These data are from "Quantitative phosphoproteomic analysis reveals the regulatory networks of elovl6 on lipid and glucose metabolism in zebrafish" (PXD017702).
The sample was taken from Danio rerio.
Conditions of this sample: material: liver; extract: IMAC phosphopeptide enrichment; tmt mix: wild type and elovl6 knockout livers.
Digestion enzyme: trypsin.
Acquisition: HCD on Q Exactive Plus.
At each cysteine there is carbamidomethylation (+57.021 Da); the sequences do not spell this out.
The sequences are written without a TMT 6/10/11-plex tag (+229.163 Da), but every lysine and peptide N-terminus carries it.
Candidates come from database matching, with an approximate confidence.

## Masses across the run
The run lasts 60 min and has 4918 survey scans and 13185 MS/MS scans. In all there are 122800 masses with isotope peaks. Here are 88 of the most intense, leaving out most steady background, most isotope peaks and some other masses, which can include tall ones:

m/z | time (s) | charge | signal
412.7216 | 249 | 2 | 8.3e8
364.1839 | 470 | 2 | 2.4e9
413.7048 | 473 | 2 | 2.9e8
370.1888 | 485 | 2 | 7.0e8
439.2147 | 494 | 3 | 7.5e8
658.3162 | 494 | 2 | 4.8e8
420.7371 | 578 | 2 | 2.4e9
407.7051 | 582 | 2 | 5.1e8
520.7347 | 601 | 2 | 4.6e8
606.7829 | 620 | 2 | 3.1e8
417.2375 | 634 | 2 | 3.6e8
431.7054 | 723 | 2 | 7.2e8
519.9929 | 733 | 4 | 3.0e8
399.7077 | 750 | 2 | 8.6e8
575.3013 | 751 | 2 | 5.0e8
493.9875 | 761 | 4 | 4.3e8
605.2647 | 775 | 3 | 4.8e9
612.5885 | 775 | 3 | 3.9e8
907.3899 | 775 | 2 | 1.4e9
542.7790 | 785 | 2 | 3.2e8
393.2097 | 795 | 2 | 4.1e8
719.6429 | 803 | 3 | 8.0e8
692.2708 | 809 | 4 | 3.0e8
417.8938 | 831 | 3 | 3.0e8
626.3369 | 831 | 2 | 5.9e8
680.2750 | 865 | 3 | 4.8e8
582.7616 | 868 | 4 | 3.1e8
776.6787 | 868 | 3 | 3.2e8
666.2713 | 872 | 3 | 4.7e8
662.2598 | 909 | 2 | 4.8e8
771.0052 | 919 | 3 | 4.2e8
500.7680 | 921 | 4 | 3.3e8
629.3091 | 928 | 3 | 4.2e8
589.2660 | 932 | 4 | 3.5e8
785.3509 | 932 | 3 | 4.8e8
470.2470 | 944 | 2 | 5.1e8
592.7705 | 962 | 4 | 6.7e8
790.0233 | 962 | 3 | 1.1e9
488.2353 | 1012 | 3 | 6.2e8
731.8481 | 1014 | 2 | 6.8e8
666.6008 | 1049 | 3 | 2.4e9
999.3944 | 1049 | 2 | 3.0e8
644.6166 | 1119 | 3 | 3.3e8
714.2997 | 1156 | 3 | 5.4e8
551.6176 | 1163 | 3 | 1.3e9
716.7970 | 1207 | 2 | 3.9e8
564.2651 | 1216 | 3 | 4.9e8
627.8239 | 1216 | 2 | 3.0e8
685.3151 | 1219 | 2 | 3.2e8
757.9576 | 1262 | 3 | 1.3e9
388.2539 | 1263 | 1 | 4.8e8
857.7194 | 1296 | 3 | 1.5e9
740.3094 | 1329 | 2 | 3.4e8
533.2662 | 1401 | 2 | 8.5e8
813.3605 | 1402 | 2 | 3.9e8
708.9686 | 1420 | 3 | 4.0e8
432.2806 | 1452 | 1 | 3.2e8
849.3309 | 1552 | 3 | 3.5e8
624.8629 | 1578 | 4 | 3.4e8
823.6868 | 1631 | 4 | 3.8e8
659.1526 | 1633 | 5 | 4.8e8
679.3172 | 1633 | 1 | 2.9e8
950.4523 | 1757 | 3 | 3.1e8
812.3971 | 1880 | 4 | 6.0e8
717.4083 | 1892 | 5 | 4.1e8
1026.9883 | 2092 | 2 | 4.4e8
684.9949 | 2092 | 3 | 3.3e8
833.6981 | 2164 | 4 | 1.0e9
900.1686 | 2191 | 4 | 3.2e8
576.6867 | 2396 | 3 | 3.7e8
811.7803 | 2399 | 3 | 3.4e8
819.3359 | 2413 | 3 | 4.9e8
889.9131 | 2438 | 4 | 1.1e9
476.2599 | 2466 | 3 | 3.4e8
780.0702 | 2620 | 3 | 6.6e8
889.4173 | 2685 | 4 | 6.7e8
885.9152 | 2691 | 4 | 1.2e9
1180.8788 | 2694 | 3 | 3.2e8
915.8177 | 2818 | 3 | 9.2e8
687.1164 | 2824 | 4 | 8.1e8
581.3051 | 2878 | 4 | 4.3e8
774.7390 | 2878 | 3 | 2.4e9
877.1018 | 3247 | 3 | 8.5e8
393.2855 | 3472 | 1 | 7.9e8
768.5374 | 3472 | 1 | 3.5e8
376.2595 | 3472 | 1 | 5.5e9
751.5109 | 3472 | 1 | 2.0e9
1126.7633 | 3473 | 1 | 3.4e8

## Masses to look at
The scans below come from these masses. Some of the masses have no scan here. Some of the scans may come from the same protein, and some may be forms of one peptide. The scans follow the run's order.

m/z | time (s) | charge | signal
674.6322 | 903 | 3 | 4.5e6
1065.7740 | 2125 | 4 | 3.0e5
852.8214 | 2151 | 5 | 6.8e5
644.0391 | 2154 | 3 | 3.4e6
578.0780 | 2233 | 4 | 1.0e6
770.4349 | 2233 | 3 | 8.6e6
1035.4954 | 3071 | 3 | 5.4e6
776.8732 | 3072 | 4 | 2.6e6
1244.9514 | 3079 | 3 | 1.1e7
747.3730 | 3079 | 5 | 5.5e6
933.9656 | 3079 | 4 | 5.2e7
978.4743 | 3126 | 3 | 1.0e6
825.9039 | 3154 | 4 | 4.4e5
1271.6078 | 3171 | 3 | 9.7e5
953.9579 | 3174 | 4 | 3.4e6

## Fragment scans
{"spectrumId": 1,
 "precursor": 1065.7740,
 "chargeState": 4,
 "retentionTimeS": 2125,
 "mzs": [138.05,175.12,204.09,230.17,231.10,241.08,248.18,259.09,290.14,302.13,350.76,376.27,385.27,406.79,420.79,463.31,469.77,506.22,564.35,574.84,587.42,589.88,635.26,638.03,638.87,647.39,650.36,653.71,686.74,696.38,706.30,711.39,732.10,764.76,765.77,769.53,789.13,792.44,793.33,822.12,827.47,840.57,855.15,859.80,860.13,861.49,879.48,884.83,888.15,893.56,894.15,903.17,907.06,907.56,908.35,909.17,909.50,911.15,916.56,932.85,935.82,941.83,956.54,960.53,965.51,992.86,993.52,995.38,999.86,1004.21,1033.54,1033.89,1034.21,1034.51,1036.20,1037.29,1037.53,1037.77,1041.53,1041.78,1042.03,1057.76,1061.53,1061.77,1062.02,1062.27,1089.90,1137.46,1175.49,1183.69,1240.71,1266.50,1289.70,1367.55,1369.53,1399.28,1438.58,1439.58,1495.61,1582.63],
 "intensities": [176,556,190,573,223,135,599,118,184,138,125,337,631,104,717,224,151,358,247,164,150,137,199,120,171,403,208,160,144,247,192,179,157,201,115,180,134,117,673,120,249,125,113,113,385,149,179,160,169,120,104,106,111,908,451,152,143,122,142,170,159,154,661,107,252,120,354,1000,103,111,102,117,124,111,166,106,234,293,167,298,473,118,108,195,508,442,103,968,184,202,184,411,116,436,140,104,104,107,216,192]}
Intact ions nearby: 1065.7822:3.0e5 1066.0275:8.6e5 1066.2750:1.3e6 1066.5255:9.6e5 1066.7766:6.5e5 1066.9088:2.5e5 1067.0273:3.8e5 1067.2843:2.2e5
Putative peptide: KLS[+79.9663]APLQDYKPPANTANTSGATEAASDSAESEDR (prob. 99%)
Source protein: acetyl-CoA carboxylase (acaca, A0A8M9PK80)
Annotated peaks:
  175.12 y1
  290.14 y2
  506.22 y4
  635.26 y5
  706.30 y6
  793.33 y7
  908.35 y8
  995.38 y9
  1137.46 y11
  1266.50 y12
  1367.55 y13
  1438.58 y14
  1495.61 y15
  1582.63 y16
  587.42 b1
  350.76 b2^2
  469.77 b4^2
  574.84 b6^2
  638.87 b7^2
  696.38 b8^2
  956.54 b10^2
  638.03 b10^3
  859.80 b17^3
  769.53 b3-H3PO4
  385.27 b3-H3PO4^2
  840.57 b4-H3PO4
  420.79 b4-H3PO4^2
  589.88 b7-H3PO4^2
  647.39 b8-H3PO4^2
  907.56 b10-H3PO4^2
  231.10 internal TE
  302.13 internal ATE
  230.17 whole tag
  1439.58 y14 13C

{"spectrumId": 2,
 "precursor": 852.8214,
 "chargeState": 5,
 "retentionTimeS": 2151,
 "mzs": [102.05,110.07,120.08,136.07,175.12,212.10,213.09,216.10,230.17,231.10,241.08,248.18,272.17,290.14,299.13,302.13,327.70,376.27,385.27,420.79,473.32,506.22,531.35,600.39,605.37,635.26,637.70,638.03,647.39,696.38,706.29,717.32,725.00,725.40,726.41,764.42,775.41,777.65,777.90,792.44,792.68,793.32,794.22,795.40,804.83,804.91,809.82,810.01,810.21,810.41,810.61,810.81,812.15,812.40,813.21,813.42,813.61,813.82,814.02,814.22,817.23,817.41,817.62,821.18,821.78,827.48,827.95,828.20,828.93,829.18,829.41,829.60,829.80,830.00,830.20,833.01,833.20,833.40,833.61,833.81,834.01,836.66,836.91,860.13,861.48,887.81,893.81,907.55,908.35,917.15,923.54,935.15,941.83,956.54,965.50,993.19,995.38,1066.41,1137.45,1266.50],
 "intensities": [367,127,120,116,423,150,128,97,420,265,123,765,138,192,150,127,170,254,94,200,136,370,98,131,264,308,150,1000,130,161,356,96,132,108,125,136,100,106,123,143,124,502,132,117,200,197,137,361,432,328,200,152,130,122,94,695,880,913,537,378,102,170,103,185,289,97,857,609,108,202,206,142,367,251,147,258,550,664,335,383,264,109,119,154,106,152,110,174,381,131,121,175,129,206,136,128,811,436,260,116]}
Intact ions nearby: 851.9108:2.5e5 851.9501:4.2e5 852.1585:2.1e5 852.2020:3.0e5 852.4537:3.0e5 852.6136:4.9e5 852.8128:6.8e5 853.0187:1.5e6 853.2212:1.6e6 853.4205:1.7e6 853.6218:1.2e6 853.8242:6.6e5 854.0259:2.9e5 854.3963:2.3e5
The same neutral mass as scan 1, in a different charge state and at about the same time. Shared peaks include that scan's y4, y5, y6, y7, y8, y9, y11 and y12.
Putative peptide: KLS[+79.9663]APLQDYKPPANTANTSGATEAASDSAESEDR (prob. 99%)
Source protein: acetyl-CoA carboxylase (acaca, A0A8M9PK80)
Annotated peaks:
  175.12 y1
  290.14 y2
  506.22 y4
  635.26 y5
  706.29 y6
  793.32 y7
  908.35 y8
  995.38 y9
  1066.41 y10
  1137.45 y11
  1266.50 y12
  696.38 b8^2
  956.54 b10^2
  638.03 b10^3
  726.41 b13^3
  764.42 b14^3
  821.78 b16^3
  385.27 b3-H3PO4^2
  420.79 b4-H3PO4^2
  647.39 b8-H3PO4^2
  907.55 b10-H3PO4^2
  216.10 internal SGA
  302.13 internal ATE
  102.05 imm. E
  136.07 imm. Y
  230.17 whole tag

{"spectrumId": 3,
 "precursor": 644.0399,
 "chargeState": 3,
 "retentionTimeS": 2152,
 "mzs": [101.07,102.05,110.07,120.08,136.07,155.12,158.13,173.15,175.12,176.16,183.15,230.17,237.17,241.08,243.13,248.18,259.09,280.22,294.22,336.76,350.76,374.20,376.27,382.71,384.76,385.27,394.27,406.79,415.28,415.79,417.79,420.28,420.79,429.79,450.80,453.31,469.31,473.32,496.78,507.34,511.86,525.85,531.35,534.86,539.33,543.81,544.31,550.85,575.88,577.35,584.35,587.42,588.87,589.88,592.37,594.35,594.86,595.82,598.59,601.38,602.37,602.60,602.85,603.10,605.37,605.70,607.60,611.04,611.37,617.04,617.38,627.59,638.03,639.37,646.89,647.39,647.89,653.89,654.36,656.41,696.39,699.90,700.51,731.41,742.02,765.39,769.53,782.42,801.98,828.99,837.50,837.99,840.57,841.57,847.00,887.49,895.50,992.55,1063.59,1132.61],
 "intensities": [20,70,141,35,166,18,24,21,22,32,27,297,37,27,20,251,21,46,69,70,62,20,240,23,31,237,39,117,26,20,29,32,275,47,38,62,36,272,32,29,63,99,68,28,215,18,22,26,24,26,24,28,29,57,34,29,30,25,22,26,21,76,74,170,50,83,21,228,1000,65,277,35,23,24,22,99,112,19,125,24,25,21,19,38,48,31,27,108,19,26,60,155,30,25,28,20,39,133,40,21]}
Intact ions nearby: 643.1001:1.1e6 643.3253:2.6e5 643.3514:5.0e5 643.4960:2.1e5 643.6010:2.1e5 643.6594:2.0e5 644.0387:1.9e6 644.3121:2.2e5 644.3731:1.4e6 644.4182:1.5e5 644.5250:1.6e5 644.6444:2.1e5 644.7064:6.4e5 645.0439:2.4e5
Against scan 1, this peptide measures about 2329.97 Da lighter. Recurring here: that scan's b1, b2^2 and b8^2.
Putative peptide: KLS[+79.9663]APLQDYK (prob. 99%)
Source protein: acetyl-CoA carboxylase (acaca, A0A8M9PK80)
Annotated peaks:
  376.27 y1
  539.33 y2
  654.36 y3
  782.42 y4
  895.50 y5
  992.55 y6
  496.78 y6^2
  1063.59 y7
  587.42 b1
  294.22 b1^2
  700.51 b2
  350.76 b2^2
  696.39 b8^2
  765.39 y4-NH3
  382.71 y4-H2O^2
  1132.61 y8-H3PO4
  769.53 b3-H3PO4
  385.27 b3-H3PO4^2
  420.79 b4-H3PO4^2
  469.31 b5-H3PO4^2
  525.85 b6-H3PO4^2
  589.88 b7-H3PO4^2
  647.39 b8-H3PO4^2
  611.37 precursor-H3PO4^3
  638.03 precursor-H2O^3
  101.07 imm. Q
  136.07 imm. Y
  230.17 whole tag
  647.89 b8-H3PO4^2 13C

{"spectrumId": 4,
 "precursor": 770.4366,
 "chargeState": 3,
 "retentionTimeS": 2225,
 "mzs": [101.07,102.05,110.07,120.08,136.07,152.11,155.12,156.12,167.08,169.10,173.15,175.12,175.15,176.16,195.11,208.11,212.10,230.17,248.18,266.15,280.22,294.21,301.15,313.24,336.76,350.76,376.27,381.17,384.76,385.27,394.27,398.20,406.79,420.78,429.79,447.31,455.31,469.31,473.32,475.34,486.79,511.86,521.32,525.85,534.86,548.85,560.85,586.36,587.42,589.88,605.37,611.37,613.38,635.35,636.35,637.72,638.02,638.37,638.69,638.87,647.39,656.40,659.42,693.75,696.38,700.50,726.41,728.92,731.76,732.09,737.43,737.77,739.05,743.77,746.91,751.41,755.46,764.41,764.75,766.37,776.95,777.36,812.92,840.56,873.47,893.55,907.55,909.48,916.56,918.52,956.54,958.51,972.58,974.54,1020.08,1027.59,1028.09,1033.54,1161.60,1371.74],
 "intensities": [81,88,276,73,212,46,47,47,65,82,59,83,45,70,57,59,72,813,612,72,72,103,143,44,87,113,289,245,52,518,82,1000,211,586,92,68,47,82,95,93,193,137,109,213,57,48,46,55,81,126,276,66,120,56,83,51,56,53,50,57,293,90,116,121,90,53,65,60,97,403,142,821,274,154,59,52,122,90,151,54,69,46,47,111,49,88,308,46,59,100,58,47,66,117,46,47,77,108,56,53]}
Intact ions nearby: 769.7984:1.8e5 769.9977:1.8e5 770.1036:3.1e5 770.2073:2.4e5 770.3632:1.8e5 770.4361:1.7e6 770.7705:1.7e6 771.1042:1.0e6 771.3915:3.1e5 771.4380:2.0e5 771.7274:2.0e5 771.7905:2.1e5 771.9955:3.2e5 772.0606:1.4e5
Relative to scan 3, this peptide measures about 379.19 Da heavier. Recurring here: that scan's b1, b1^2, b2, b2^2 and b8^2. Moved by the same mass: scan 3's y1 to 755.46 (y5 here), y2 to 918.52 (y6 here), y3 to 1033.54 (y7 here), y4 to 1161.60 (y8 here), y6 to 1371.74 (y10 here).
Putative peptide: KLS[+79.9663]APLQDYKPPAN (prob. 99%)
Source protein: acetyl-CoA carboxylase (acaca, A0A8M9PK80)
Annotated peaks:
  301.15 y3
  398.20 y4
  755.46 y5
  918.52 y6
  1033.54 y7
  1161.60 y8
  1371.74 y10
  587.42 b1
  294.21 b1^2
  700.50 b2
  350.76 b2^2
  638.87 b7^2
  696.38 b8^2
  956.54 b10^2
  381.17 y4-NH3
  385.27 b3-H3PO4^2
  840.56 b4-H3PO4
  420.78 b4-H3PO4^2
  469.31 b5-H3PO4^2
  525.85 b6-H3PO4^2
  589.88 b7-H3PO4^2
  647.39 b8-H3PO4^2
  728.92 b9-H3PO4^2
  907.55 b10-H3PO4^2
  737.77 precursor-H3PO4^3
  764.75 precursor-NH3^3
  169.10 internal AP
  195.11 internal PP
  266.15 internal PPA
  455.31 internal KP
  521.32 internal YK
  636.35 internal DYK
  764.41 internal QDYK
  974.54 internal PLQDYK
  101.07 imm. Q
  136.07 imm. Y
  230.17 whole tag

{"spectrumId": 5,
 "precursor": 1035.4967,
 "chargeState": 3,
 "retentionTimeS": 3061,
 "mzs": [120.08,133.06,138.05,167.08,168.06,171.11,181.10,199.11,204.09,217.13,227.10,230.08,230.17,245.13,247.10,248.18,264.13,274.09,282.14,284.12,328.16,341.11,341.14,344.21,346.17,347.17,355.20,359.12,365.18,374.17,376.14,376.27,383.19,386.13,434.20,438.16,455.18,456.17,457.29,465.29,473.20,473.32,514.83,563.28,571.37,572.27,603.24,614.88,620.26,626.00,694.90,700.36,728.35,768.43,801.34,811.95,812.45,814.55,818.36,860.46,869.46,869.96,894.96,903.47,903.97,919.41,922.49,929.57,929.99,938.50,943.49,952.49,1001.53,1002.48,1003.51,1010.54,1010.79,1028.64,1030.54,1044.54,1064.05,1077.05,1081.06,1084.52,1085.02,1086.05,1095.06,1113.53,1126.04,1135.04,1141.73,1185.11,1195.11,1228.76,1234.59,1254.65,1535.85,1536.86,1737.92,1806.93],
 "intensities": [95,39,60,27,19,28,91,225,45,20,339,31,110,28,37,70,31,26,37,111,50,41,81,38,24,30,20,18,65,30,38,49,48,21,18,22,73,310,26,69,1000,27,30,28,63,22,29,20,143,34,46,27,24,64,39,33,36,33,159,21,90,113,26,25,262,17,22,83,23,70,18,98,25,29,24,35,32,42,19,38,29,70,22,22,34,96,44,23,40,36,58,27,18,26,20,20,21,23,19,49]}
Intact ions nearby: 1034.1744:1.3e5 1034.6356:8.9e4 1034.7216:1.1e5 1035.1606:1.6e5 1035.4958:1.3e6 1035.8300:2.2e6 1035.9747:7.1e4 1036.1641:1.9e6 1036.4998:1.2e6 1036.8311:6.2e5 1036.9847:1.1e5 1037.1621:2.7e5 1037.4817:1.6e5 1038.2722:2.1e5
Putative peptide: NIKDVLSCFSDS[+79.9663]PPSTPTFPEGGN (prob. 99%)
Source protein: acetyl-CoA carboxylase (acaca, A0A8M9PK80)
Annotated peaks:
  133.06 y1
  247.10 y3
  376.14 y4
  473.20 y5
  620.26 y6
  818.36 y8
  919.41 y9
  344.21 b1
  457.29 b2
  814.55 b3
  929.57 b4
  465.29 b4^2
  1028.64 b5
  514.83 b5^2
  1141.73 b6
  571.37 b6^2
  1228.76 b7
  614.88 b7^2
  694.90 b8^2
  1535.85 b9
  768.43 b9^2
  811.95 b10^2
  1737.92 b11
  869.46 b11^2
  230.08 y3-NH3
  359.12 y4-NH3
  455.18 y5-H2O
  456.17 y5-NH3
  603.24 y6-NH3
  801.34 y8-NH3
  860.46 b11-H2O^2
  1806.93 b12-H3PO4
  903.97 b12-H3PO4^2
  952.49 b13-H3PO4^2
  1044.54 b15-H3PO4^2
  1084.52 b15-H2O^2
  1095.06 b16-H3PO4^2
  1135.04 b16-H2O^2
  1234.59 b18-NH3^2
  171.11 internal TP-CO
  181.10 internal TP-H2O
  199.11 internal TP
  217.13 internal FP-CO
  227.10 internal PE
  245.13 internal FP
  264.13 internal PPS-H2O
  282.14 internal PPS
  284.12 internal PEG
  328.16 internal PTF-H2O
  341.14 internal PEGG
  346.17 internal PTF
  374.17 internal FPE
  383.19 internal PPST
  572.27 internal PTFPE
  120.08 imm. F
  230.17 whole tag
  812.45 b10^2 13C
  869.96 b11^2 13C
  1085.02 b15-H2O^2 13C
  1536.86 b9 13C

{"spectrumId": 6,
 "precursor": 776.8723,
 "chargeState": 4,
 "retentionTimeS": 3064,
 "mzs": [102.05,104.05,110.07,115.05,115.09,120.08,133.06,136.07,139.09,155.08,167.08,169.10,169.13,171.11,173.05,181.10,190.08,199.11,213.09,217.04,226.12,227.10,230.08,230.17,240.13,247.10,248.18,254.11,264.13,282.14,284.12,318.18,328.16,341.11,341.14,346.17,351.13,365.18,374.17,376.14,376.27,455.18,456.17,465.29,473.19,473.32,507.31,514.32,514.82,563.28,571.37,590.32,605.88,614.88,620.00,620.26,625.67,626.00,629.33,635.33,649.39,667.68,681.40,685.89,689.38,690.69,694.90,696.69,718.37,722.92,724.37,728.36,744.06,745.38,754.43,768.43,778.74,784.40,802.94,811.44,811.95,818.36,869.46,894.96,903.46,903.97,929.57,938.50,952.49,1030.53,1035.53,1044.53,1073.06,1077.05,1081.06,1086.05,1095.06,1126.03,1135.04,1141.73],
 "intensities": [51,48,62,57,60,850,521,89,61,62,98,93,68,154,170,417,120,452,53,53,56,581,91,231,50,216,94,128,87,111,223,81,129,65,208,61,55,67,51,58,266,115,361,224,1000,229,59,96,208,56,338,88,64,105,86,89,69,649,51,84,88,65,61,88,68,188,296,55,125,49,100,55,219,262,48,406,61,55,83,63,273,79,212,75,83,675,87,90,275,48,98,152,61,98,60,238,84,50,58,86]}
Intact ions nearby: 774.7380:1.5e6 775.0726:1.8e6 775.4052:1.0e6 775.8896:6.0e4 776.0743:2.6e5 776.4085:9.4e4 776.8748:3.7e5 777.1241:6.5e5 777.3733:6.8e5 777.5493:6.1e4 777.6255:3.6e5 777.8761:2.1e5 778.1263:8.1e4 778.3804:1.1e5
Same neutral mass as scan 5, at another charge and at about the same time. Shared peaks include that scan's b10^2, b11^2, y1, y3, y4, y5, y6 and y8.
Putative peptide: NIKDVLSCFSDS[+79.9663]PPSTPTFPEGGN (prob. 98%)
Source protein: acetyl-CoA carboxylase (acaca, A0A8M9PK80)
Annotated peaks:
  133.06 y1
  190.08 y2
  247.10 y3
  376.14 y4
  473.19 y5
  620.26 y6
  818.36 y8
  929.57 b4
  465.29 b4^2
  514.82 b5^2
  1141.73 b6
  571.37 b6^2
  614.88 b7^2
  694.90 b8^2
  768.43 b9^2
  811.95 b10^2
  869.46 b11^2
  115.05 y1-H2O
  173.05 y2-NH3
  230.08 y3-NH3
  455.18 y5-H2O
  456.17 y5-NH3
  605.88 b7-H2O^2
  685.89 b8-H2O^2
  802.94 b10-H2O^2
  903.97 b12-H3PO4^2
  952.49 b13-H3PO4^2
  1044.53 b15-H3PO4^2
  1095.06 b16-H3PO4^2
  1135.04 b16-H2O^2
  171.11 internal TP-CO
  181.10 internal TP-H2O
  199.11 internal TP
  227.10 internal PE
  264.13 internal PPS-H2O
  282.14 internal PPS
  284.12 internal PEG
  328.16 internal PTF-H2O
  341.14 internal PEGG
  346.17 internal PTF
  374.17 internal FPE
  102.05 imm. E
  120.08 imm. F
  230.17 whole tag

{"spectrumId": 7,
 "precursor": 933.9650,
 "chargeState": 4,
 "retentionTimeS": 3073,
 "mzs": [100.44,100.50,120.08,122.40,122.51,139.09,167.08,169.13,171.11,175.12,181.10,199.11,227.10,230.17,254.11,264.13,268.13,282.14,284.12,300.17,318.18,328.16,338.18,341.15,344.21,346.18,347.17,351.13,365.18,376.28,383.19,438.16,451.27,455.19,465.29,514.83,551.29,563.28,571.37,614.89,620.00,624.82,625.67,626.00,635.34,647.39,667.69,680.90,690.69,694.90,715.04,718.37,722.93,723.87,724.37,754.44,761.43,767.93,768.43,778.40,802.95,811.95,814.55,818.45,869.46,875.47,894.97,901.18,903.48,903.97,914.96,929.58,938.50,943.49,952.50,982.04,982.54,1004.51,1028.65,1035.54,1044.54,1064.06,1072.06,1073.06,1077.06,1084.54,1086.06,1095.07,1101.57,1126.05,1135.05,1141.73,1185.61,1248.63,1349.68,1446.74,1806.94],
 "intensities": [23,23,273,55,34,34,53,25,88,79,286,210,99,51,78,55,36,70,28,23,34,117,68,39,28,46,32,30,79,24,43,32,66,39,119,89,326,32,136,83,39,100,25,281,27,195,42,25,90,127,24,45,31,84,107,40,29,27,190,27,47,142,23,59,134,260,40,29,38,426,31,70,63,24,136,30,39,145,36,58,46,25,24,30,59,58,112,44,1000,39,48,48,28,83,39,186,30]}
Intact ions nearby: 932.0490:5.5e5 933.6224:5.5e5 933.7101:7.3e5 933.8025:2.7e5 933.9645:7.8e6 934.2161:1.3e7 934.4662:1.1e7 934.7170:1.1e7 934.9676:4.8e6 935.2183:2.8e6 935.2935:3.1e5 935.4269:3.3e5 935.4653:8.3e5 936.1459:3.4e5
Against scan 5, this peptide measures about 628.36 Da heavier. The peaks in common include that scan's b5^2, b6, b6^2, b7^2, b8^2, b9^2, b10^2 and b11^2. Moved by the same mass: scan 5's y1 to 761.43 (y6 here), y3 to 875.47 (y8 here), y4 to 1004.51 (y9 here), y5 to 1101.57 (y10 here), y6 to 1248.63 (y11 here).
Putative peptide: NIKDVLSCFSDS[+79.9663]PPSTPTFPEGGNPVLYR (prob. 95%)
Source protein: acetyl-CoA carboxylase (acaca, A0A8M9PK80)
Annotated peaks:
  175.12 y1
  338.18 y2
  451.27 y3
  647.39 y5
  761.43 y6
  818.45 y7
  875.47 y8
  1004.51 y9
  1101.57 y10
  551.29 y10^2
  1248.63 y11
  624.82 y11^2
  1349.68 y12
  1446.74 y13
  723.87 y13^2
  914.96 y17^2
  344.21 b1
  814.55 b3
  929.58 b4
  465.29 b4^2
  1028.65 b5
  514.83 b5^2
  1141.73 b6
  571.37 b6^2
  614.89 b7^2
  694.90 b8^2
  768.43 b9^2
  811.95 b10^2
  869.46 b11^2
  1084.54 y10-NH3
  802.95 b10-H2O^2
  1806.94 b12-H3PO4
  903.97 b12-H3PO4^2
  952.50 b13-H3PO4^2
  1044.54 b15-H3PO4^2
  1095.07 b16-H3PO4^2
  1135.05 b16-H2O^2
  171.11 internal TP-CO
  181.10 internal TP-H2O
  199.11 internal TP
  227.10 internal PE
  264.13 internal PPS-H2O
  282.14 internal PPS
  284.12 internal PEG
  328.16 internal PTF-H2O
  341.15 internal PEGG
  346.18 internal PTF
  383.19 internal PPST
  455.19 internal PEGGN
  120.08 imm. F
  230.17 whole tag
  724.37 y13^2 13C

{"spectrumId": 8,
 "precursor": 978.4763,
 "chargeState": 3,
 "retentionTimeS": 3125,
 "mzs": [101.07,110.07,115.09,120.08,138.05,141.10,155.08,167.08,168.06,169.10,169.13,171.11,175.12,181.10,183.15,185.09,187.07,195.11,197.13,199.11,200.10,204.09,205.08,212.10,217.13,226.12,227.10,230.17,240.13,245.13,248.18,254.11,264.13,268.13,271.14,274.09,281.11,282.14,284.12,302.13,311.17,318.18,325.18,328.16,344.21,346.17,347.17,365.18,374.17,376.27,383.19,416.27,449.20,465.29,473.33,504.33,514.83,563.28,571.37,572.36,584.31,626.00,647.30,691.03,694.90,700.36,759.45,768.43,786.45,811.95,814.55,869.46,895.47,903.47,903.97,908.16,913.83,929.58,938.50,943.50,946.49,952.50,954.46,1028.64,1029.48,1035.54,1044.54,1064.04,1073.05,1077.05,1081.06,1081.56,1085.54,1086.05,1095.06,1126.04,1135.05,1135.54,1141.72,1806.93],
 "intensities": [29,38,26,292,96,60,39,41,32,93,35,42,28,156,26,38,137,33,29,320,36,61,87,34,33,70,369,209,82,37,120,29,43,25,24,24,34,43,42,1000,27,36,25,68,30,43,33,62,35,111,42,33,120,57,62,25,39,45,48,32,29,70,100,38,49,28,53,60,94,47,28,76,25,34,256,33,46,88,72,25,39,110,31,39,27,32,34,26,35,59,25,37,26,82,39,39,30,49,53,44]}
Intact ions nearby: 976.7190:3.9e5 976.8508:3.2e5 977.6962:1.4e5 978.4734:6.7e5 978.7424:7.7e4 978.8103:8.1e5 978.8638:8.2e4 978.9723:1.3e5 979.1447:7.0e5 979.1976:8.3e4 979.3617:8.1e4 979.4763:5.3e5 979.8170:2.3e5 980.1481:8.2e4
Compared with scan 6, the neutral mass is about 171.05 Da lighter. Shared peaks include that scan's b4^2, b5^2, b6, b6^2, b8^2, b9^2, b10^2 and b11^2. Moved by the same mass: that scan's y6 to 449.20 (y4 here), y8 to 647.30 (y6 here).
Putative peptide: NIKDVLSCFSDS[+79.9663]PPSTPTFPEG (prob. 99%)
Source protein: acetyl-CoA carboxylase (acaca, A0A8M9PK80)
Annotated peaks:
  205.08 y2
  302.13 y3
  449.20 y4
  647.30 y6
  1029.48 y10
  344.21 b1
  814.55 b3
  929.58 b4
  465.29 b4^2
  1028.64 b5
  514.83 b5^2
  1141.72 b6
  571.37 b6^2
  694.90 b8^2
  768.43 b9^2
  811.95 b10^2
  869.46 b11^2
  187.07 y2-H2O
  284.12 y3-H2O
  1806.93 b12-H3PO4
  903.97 b12-H3PO4^2
  952.50 b13-H3PO4^2
  1044.54 b15-H3PO4^2
  1095.06 b16-H3PO4^2
  1135.05 b16-H2O^2
  1135.54 b16-NH3^2
  167.08 internal PS-H2O
  171.11 internal TP-CO
  181.10 internal TP-H2O
  185.09 internal PS
  195.11 internal PP
  199.11 internal TP
  217.13 internal FP-CO
  227.10 internal PE
  245.13 internal FP
  264.13 internal PPS-H2O
  282.14 internal PPS
  328.16 internal PTF-H2O
  346.17 internal PTF
  374.17 internal FPE
  383.19 internal PPST
  572.36 internal KDV
  120.08 imm. F
  230.17 whole tag

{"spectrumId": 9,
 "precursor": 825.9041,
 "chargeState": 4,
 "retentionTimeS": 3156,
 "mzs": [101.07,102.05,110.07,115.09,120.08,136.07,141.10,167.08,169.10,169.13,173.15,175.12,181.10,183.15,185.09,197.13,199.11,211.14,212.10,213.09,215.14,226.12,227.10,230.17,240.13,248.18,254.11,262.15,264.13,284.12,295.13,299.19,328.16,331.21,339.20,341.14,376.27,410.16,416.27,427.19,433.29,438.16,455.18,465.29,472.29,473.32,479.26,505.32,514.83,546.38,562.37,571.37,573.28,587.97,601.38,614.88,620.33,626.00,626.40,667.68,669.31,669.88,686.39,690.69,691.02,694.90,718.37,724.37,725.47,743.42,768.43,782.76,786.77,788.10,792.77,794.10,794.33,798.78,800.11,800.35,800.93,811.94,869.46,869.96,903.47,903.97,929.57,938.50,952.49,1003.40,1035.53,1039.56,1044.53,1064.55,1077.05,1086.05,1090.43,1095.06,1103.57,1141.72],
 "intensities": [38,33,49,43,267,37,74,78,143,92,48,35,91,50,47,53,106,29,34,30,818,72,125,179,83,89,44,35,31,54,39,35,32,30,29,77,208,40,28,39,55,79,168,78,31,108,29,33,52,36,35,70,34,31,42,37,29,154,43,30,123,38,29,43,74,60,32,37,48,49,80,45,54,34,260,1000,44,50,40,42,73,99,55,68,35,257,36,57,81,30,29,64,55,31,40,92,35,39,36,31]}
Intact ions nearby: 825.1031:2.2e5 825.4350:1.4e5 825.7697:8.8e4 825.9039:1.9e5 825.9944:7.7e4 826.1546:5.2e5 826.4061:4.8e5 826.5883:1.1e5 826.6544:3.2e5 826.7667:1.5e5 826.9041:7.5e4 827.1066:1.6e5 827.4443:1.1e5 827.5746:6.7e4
Compared with scan 5, the neutral mass is about 196.12 Da heavier. The peaks in common include that scan's b5^2, b6, b6^2, b7^2, b8^2, b9^2, b10^2 and b11^2. Shifted by that mass: that scan's y5 to 669.31 (y7 here).
Putative peptide: NIKDVLSCFSDS[+79.9663]PPSTPTFPEGGNPV (prob. 95%)
Source protein: acetyl-CoA carboxylase (acaca, A0A8M9PK80)
Annotated peaks:
  215.14 y2
  669.31 y7
  929.57 b4
  465.29 b4^2
  514.83 b5^2
  1141.72 b6
  571.37 b6^2
  614.88 b7^2
  694.90 b8^2
  768.43 b9^2
  811.94 b10^2
  869.46 b11^2
  197.13 y2-H2O
  686.39 b8-NH3^2
  903.97 b12-H3PO4^2
  952.49 b13-H3PO4^2
  1044.53 b15-H3PO4^2
  1095.06 b16-H3PO4^2
  284.12 internal PEG
  341.14 internal PEGG
  455.18 internal PEGGN
  102.05 imm. E
  120.08 imm. F
  230.17 whole tag
  869.96 b11^2 13C

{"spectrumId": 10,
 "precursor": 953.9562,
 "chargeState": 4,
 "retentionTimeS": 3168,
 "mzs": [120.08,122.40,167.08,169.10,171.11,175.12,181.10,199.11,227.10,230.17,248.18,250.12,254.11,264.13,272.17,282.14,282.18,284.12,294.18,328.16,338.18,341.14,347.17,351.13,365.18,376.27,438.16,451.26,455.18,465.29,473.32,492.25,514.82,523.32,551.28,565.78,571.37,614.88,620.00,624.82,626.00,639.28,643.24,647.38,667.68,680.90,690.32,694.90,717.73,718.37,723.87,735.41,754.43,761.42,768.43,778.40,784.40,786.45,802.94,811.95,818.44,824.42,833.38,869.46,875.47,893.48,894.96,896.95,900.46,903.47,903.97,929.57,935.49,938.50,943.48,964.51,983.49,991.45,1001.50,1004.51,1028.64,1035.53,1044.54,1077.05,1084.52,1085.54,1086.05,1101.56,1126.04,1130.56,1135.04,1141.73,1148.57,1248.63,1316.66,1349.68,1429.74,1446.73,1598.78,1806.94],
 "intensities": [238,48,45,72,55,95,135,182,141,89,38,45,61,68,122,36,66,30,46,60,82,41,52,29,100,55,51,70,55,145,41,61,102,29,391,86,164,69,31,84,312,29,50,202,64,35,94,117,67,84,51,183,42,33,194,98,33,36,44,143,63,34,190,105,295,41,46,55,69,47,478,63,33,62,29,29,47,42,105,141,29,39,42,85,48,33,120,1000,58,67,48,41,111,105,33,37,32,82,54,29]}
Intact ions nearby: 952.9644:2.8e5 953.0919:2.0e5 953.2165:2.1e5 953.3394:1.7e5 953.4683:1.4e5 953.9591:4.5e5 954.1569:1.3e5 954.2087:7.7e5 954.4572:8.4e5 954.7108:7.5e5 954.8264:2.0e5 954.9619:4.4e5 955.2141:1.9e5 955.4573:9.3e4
Against scan 7, this peptide measures about 79.96 Da heavier. Recurring here: that scan's y9, y10, y10^2, y11, y11^2, y12, y13 and y13^2.
Putative peptide: NIKDVLSCFSDS[+79.9663]PPST[+79.9663]PTFPEGGNPVLYR (prob. 85%) or NIKDVLSCFSDS[+79.9663]PPS[+79.9663]TPTFPEGGNPVLYR (prob. 10%)
Too few site-determining ions to place the modification firmly.
Source protein: acetyl-CoA carboxylase (acaca, A0A8M9PK80)
Annotated peaks (best match):
  175.12 y1
  338.18 y2
  451.26 y3
  647.38 y5
  761.42 y6
  818.44 y7
  875.47 y8
  1004.51 y9
  1101.56 y10
  551.28 y10^2
  1248.63 y11
  624.82 y11^2
  1349.68 y12
  1446.73 y13
  723.87 y13^2
  929.57 b4
  465.29 b4^2
  1028.64 b5
  514.82 b5^2
  1141.73 b6
  571.37 b6^2
  614.88 b7^2
  694.90 b8^2
  768.43 b9^2
  811.95 b10^2
  869.46 b11^2
  802.94 b10-H2O^2
  1806.94 b12-H3PO4
  903.97 b12-H3PO4^2
  1044.54 b15-H3PO4^2
  1135.04 b16-H3PO4^2
  171.11 internal PT-CO
  181.10 internal PT-H2O
  199.11 internal PT
  227.10 internal PE
  264.13 internal PPS-H2O
  282.14 internal PPS
  284.12 internal PEG
  341.14 internal PEGG
  455.18 internal PEGGN
  120.08 imm. F
  230.17 whole tag

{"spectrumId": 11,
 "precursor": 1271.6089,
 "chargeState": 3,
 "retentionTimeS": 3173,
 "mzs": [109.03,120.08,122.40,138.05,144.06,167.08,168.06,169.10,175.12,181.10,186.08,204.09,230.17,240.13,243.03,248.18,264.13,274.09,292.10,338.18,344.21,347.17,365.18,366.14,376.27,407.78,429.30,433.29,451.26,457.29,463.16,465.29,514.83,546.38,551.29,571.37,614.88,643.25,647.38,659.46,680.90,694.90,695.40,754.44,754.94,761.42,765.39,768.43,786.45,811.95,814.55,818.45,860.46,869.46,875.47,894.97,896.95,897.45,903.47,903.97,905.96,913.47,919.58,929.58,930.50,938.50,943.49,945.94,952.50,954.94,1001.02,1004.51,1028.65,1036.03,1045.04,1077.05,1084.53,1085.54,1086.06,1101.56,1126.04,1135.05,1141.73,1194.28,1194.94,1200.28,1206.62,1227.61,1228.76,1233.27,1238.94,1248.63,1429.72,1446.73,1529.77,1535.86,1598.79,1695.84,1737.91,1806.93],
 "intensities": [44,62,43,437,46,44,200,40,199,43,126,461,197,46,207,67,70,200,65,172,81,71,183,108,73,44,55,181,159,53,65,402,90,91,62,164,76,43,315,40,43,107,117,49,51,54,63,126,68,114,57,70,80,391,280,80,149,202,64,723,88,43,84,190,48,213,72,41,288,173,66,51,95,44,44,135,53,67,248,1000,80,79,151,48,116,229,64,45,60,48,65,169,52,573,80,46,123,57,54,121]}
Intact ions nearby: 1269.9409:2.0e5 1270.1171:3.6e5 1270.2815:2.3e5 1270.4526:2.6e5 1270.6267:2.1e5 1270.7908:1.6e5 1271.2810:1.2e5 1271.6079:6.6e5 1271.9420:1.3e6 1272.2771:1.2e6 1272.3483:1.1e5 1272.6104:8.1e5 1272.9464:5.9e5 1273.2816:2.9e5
The same neutral mass as scan 10, at another charge and at about the same time. The peaks in common include that scan's y6, y7, y8, y9, y10, y10^2, y11 and y13.
Putative peptide: NIKDVLSCFSDS[+79.9663]PPST[+79.9663]PTFPEGGNPVLYR (prob. 98%)
Source protein: acetyl-CoA carboxylase (acaca, A0A8M9PK80)
Annotated peaks:
  175.12 y1
  338.18 y2
  451.26 y3
  647.38 y5
  761.42 y6
  818.45 y7
  875.47 y8
  1004.51 y9
  1101.56 y10
  551.29 y10^2
  1248.63 y11
  1446.73 y13
  954.94 y17^2
  344.21 b1
  457.29 b2
  814.55 b3
  407.78 b3^2
  929.58 b4
  465.29 b4^2
  1028.65 b5
  514.83 b5^2
  1141.73 b6
  571.37 b6^2
  1228.76 b7
  614.88 b7^2
  694.90 b8^2
  1535.86 b9
  768.43 b9^2
  811.95 b10^2
  1737.91 b11
  869.46 b11^2
  1084.53 y10-NH3
  1529.77 y14-H3PO4
  765.39 y14-H3PO4^2
  905.96 y17-H3PO4^2
  945.94 y17-H2O^2
  860.46 b11-H2O^2
  1806.93 b12-H3PO4
  903.97 b12-H3PO4^2
  952.50 b13-H3PO4^2
  1001.02 b14-H3PO4^2
  1135.05 b16-H3PO4^2
  429.30 a2
  1238.94 precursor-H3PO4^3
  463.16 internal PPST[+79.9663]
  120.08 imm. F
  230.17 whole tag
  695.40 b8^2 13C
  1085.54 y10-NH3 13C

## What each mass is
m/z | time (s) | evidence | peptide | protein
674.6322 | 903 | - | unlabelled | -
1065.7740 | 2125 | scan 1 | KLS[+79.9663]APLQDYKPPANTANTSGATEAASDSAESEDR | acaca
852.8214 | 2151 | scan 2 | KLS[+79.9663]APLQDYKPPANTANTSGATEAASDSAESEDR | acaca
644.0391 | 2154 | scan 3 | KLS[+79.9663]APLQDYK | acaca
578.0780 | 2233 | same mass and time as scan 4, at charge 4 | KLS[+79.9663]APLQDYKPPAN | acaca
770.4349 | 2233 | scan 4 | KLS[+79.9663]APLQDYKPPAN | acaca
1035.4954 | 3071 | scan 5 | NIKDVLSCFSDS[+79.9663]PPSTPTFPEGGN | acaca
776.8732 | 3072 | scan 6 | NIKDVLSCFSDS[+79.9663]PPSTPTFPEGGN | acaca
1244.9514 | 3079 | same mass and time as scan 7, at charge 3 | NIKDVLSCFSDS[+79.9663]PPSTPTFPEGGNPVLYR | acaca
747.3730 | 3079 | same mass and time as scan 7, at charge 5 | NIKDVLSCFSDS[+79.9663]PPSTPTFPEGGNPVLYR | acaca
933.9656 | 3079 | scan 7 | NIKDVLSCFSDS[+79.9663]PPSTPTFPEGGNPVLYR | acaca
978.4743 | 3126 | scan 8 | NIKDVLSCFSDS[+79.9663]PPSTPTFPEG | acaca
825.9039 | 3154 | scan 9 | NIKDVLSCFSDS[+79.9663]PPSTPTFPEGGNPV | acaca
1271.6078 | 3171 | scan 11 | NIKDVLSCFSDS[+79.9663]PPST[+79.9663]PTFPEGGNPVLYR | acaca
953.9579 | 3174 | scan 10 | NIKDVLSCFSDS[+79.9663]PPST[+79.9663]PTFPEGGNPVLYR (site uncertain) | acaca

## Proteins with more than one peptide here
- Scans 1, 2, 3, 4, 5, 6, 7, 8, 9, 10 and 11: 7 peptides of acetyl-CoA carboxylase (acaca, A0A8M9PK80). These scans cover residues 1200-1233 and 1282-1310 of its 2425 residues.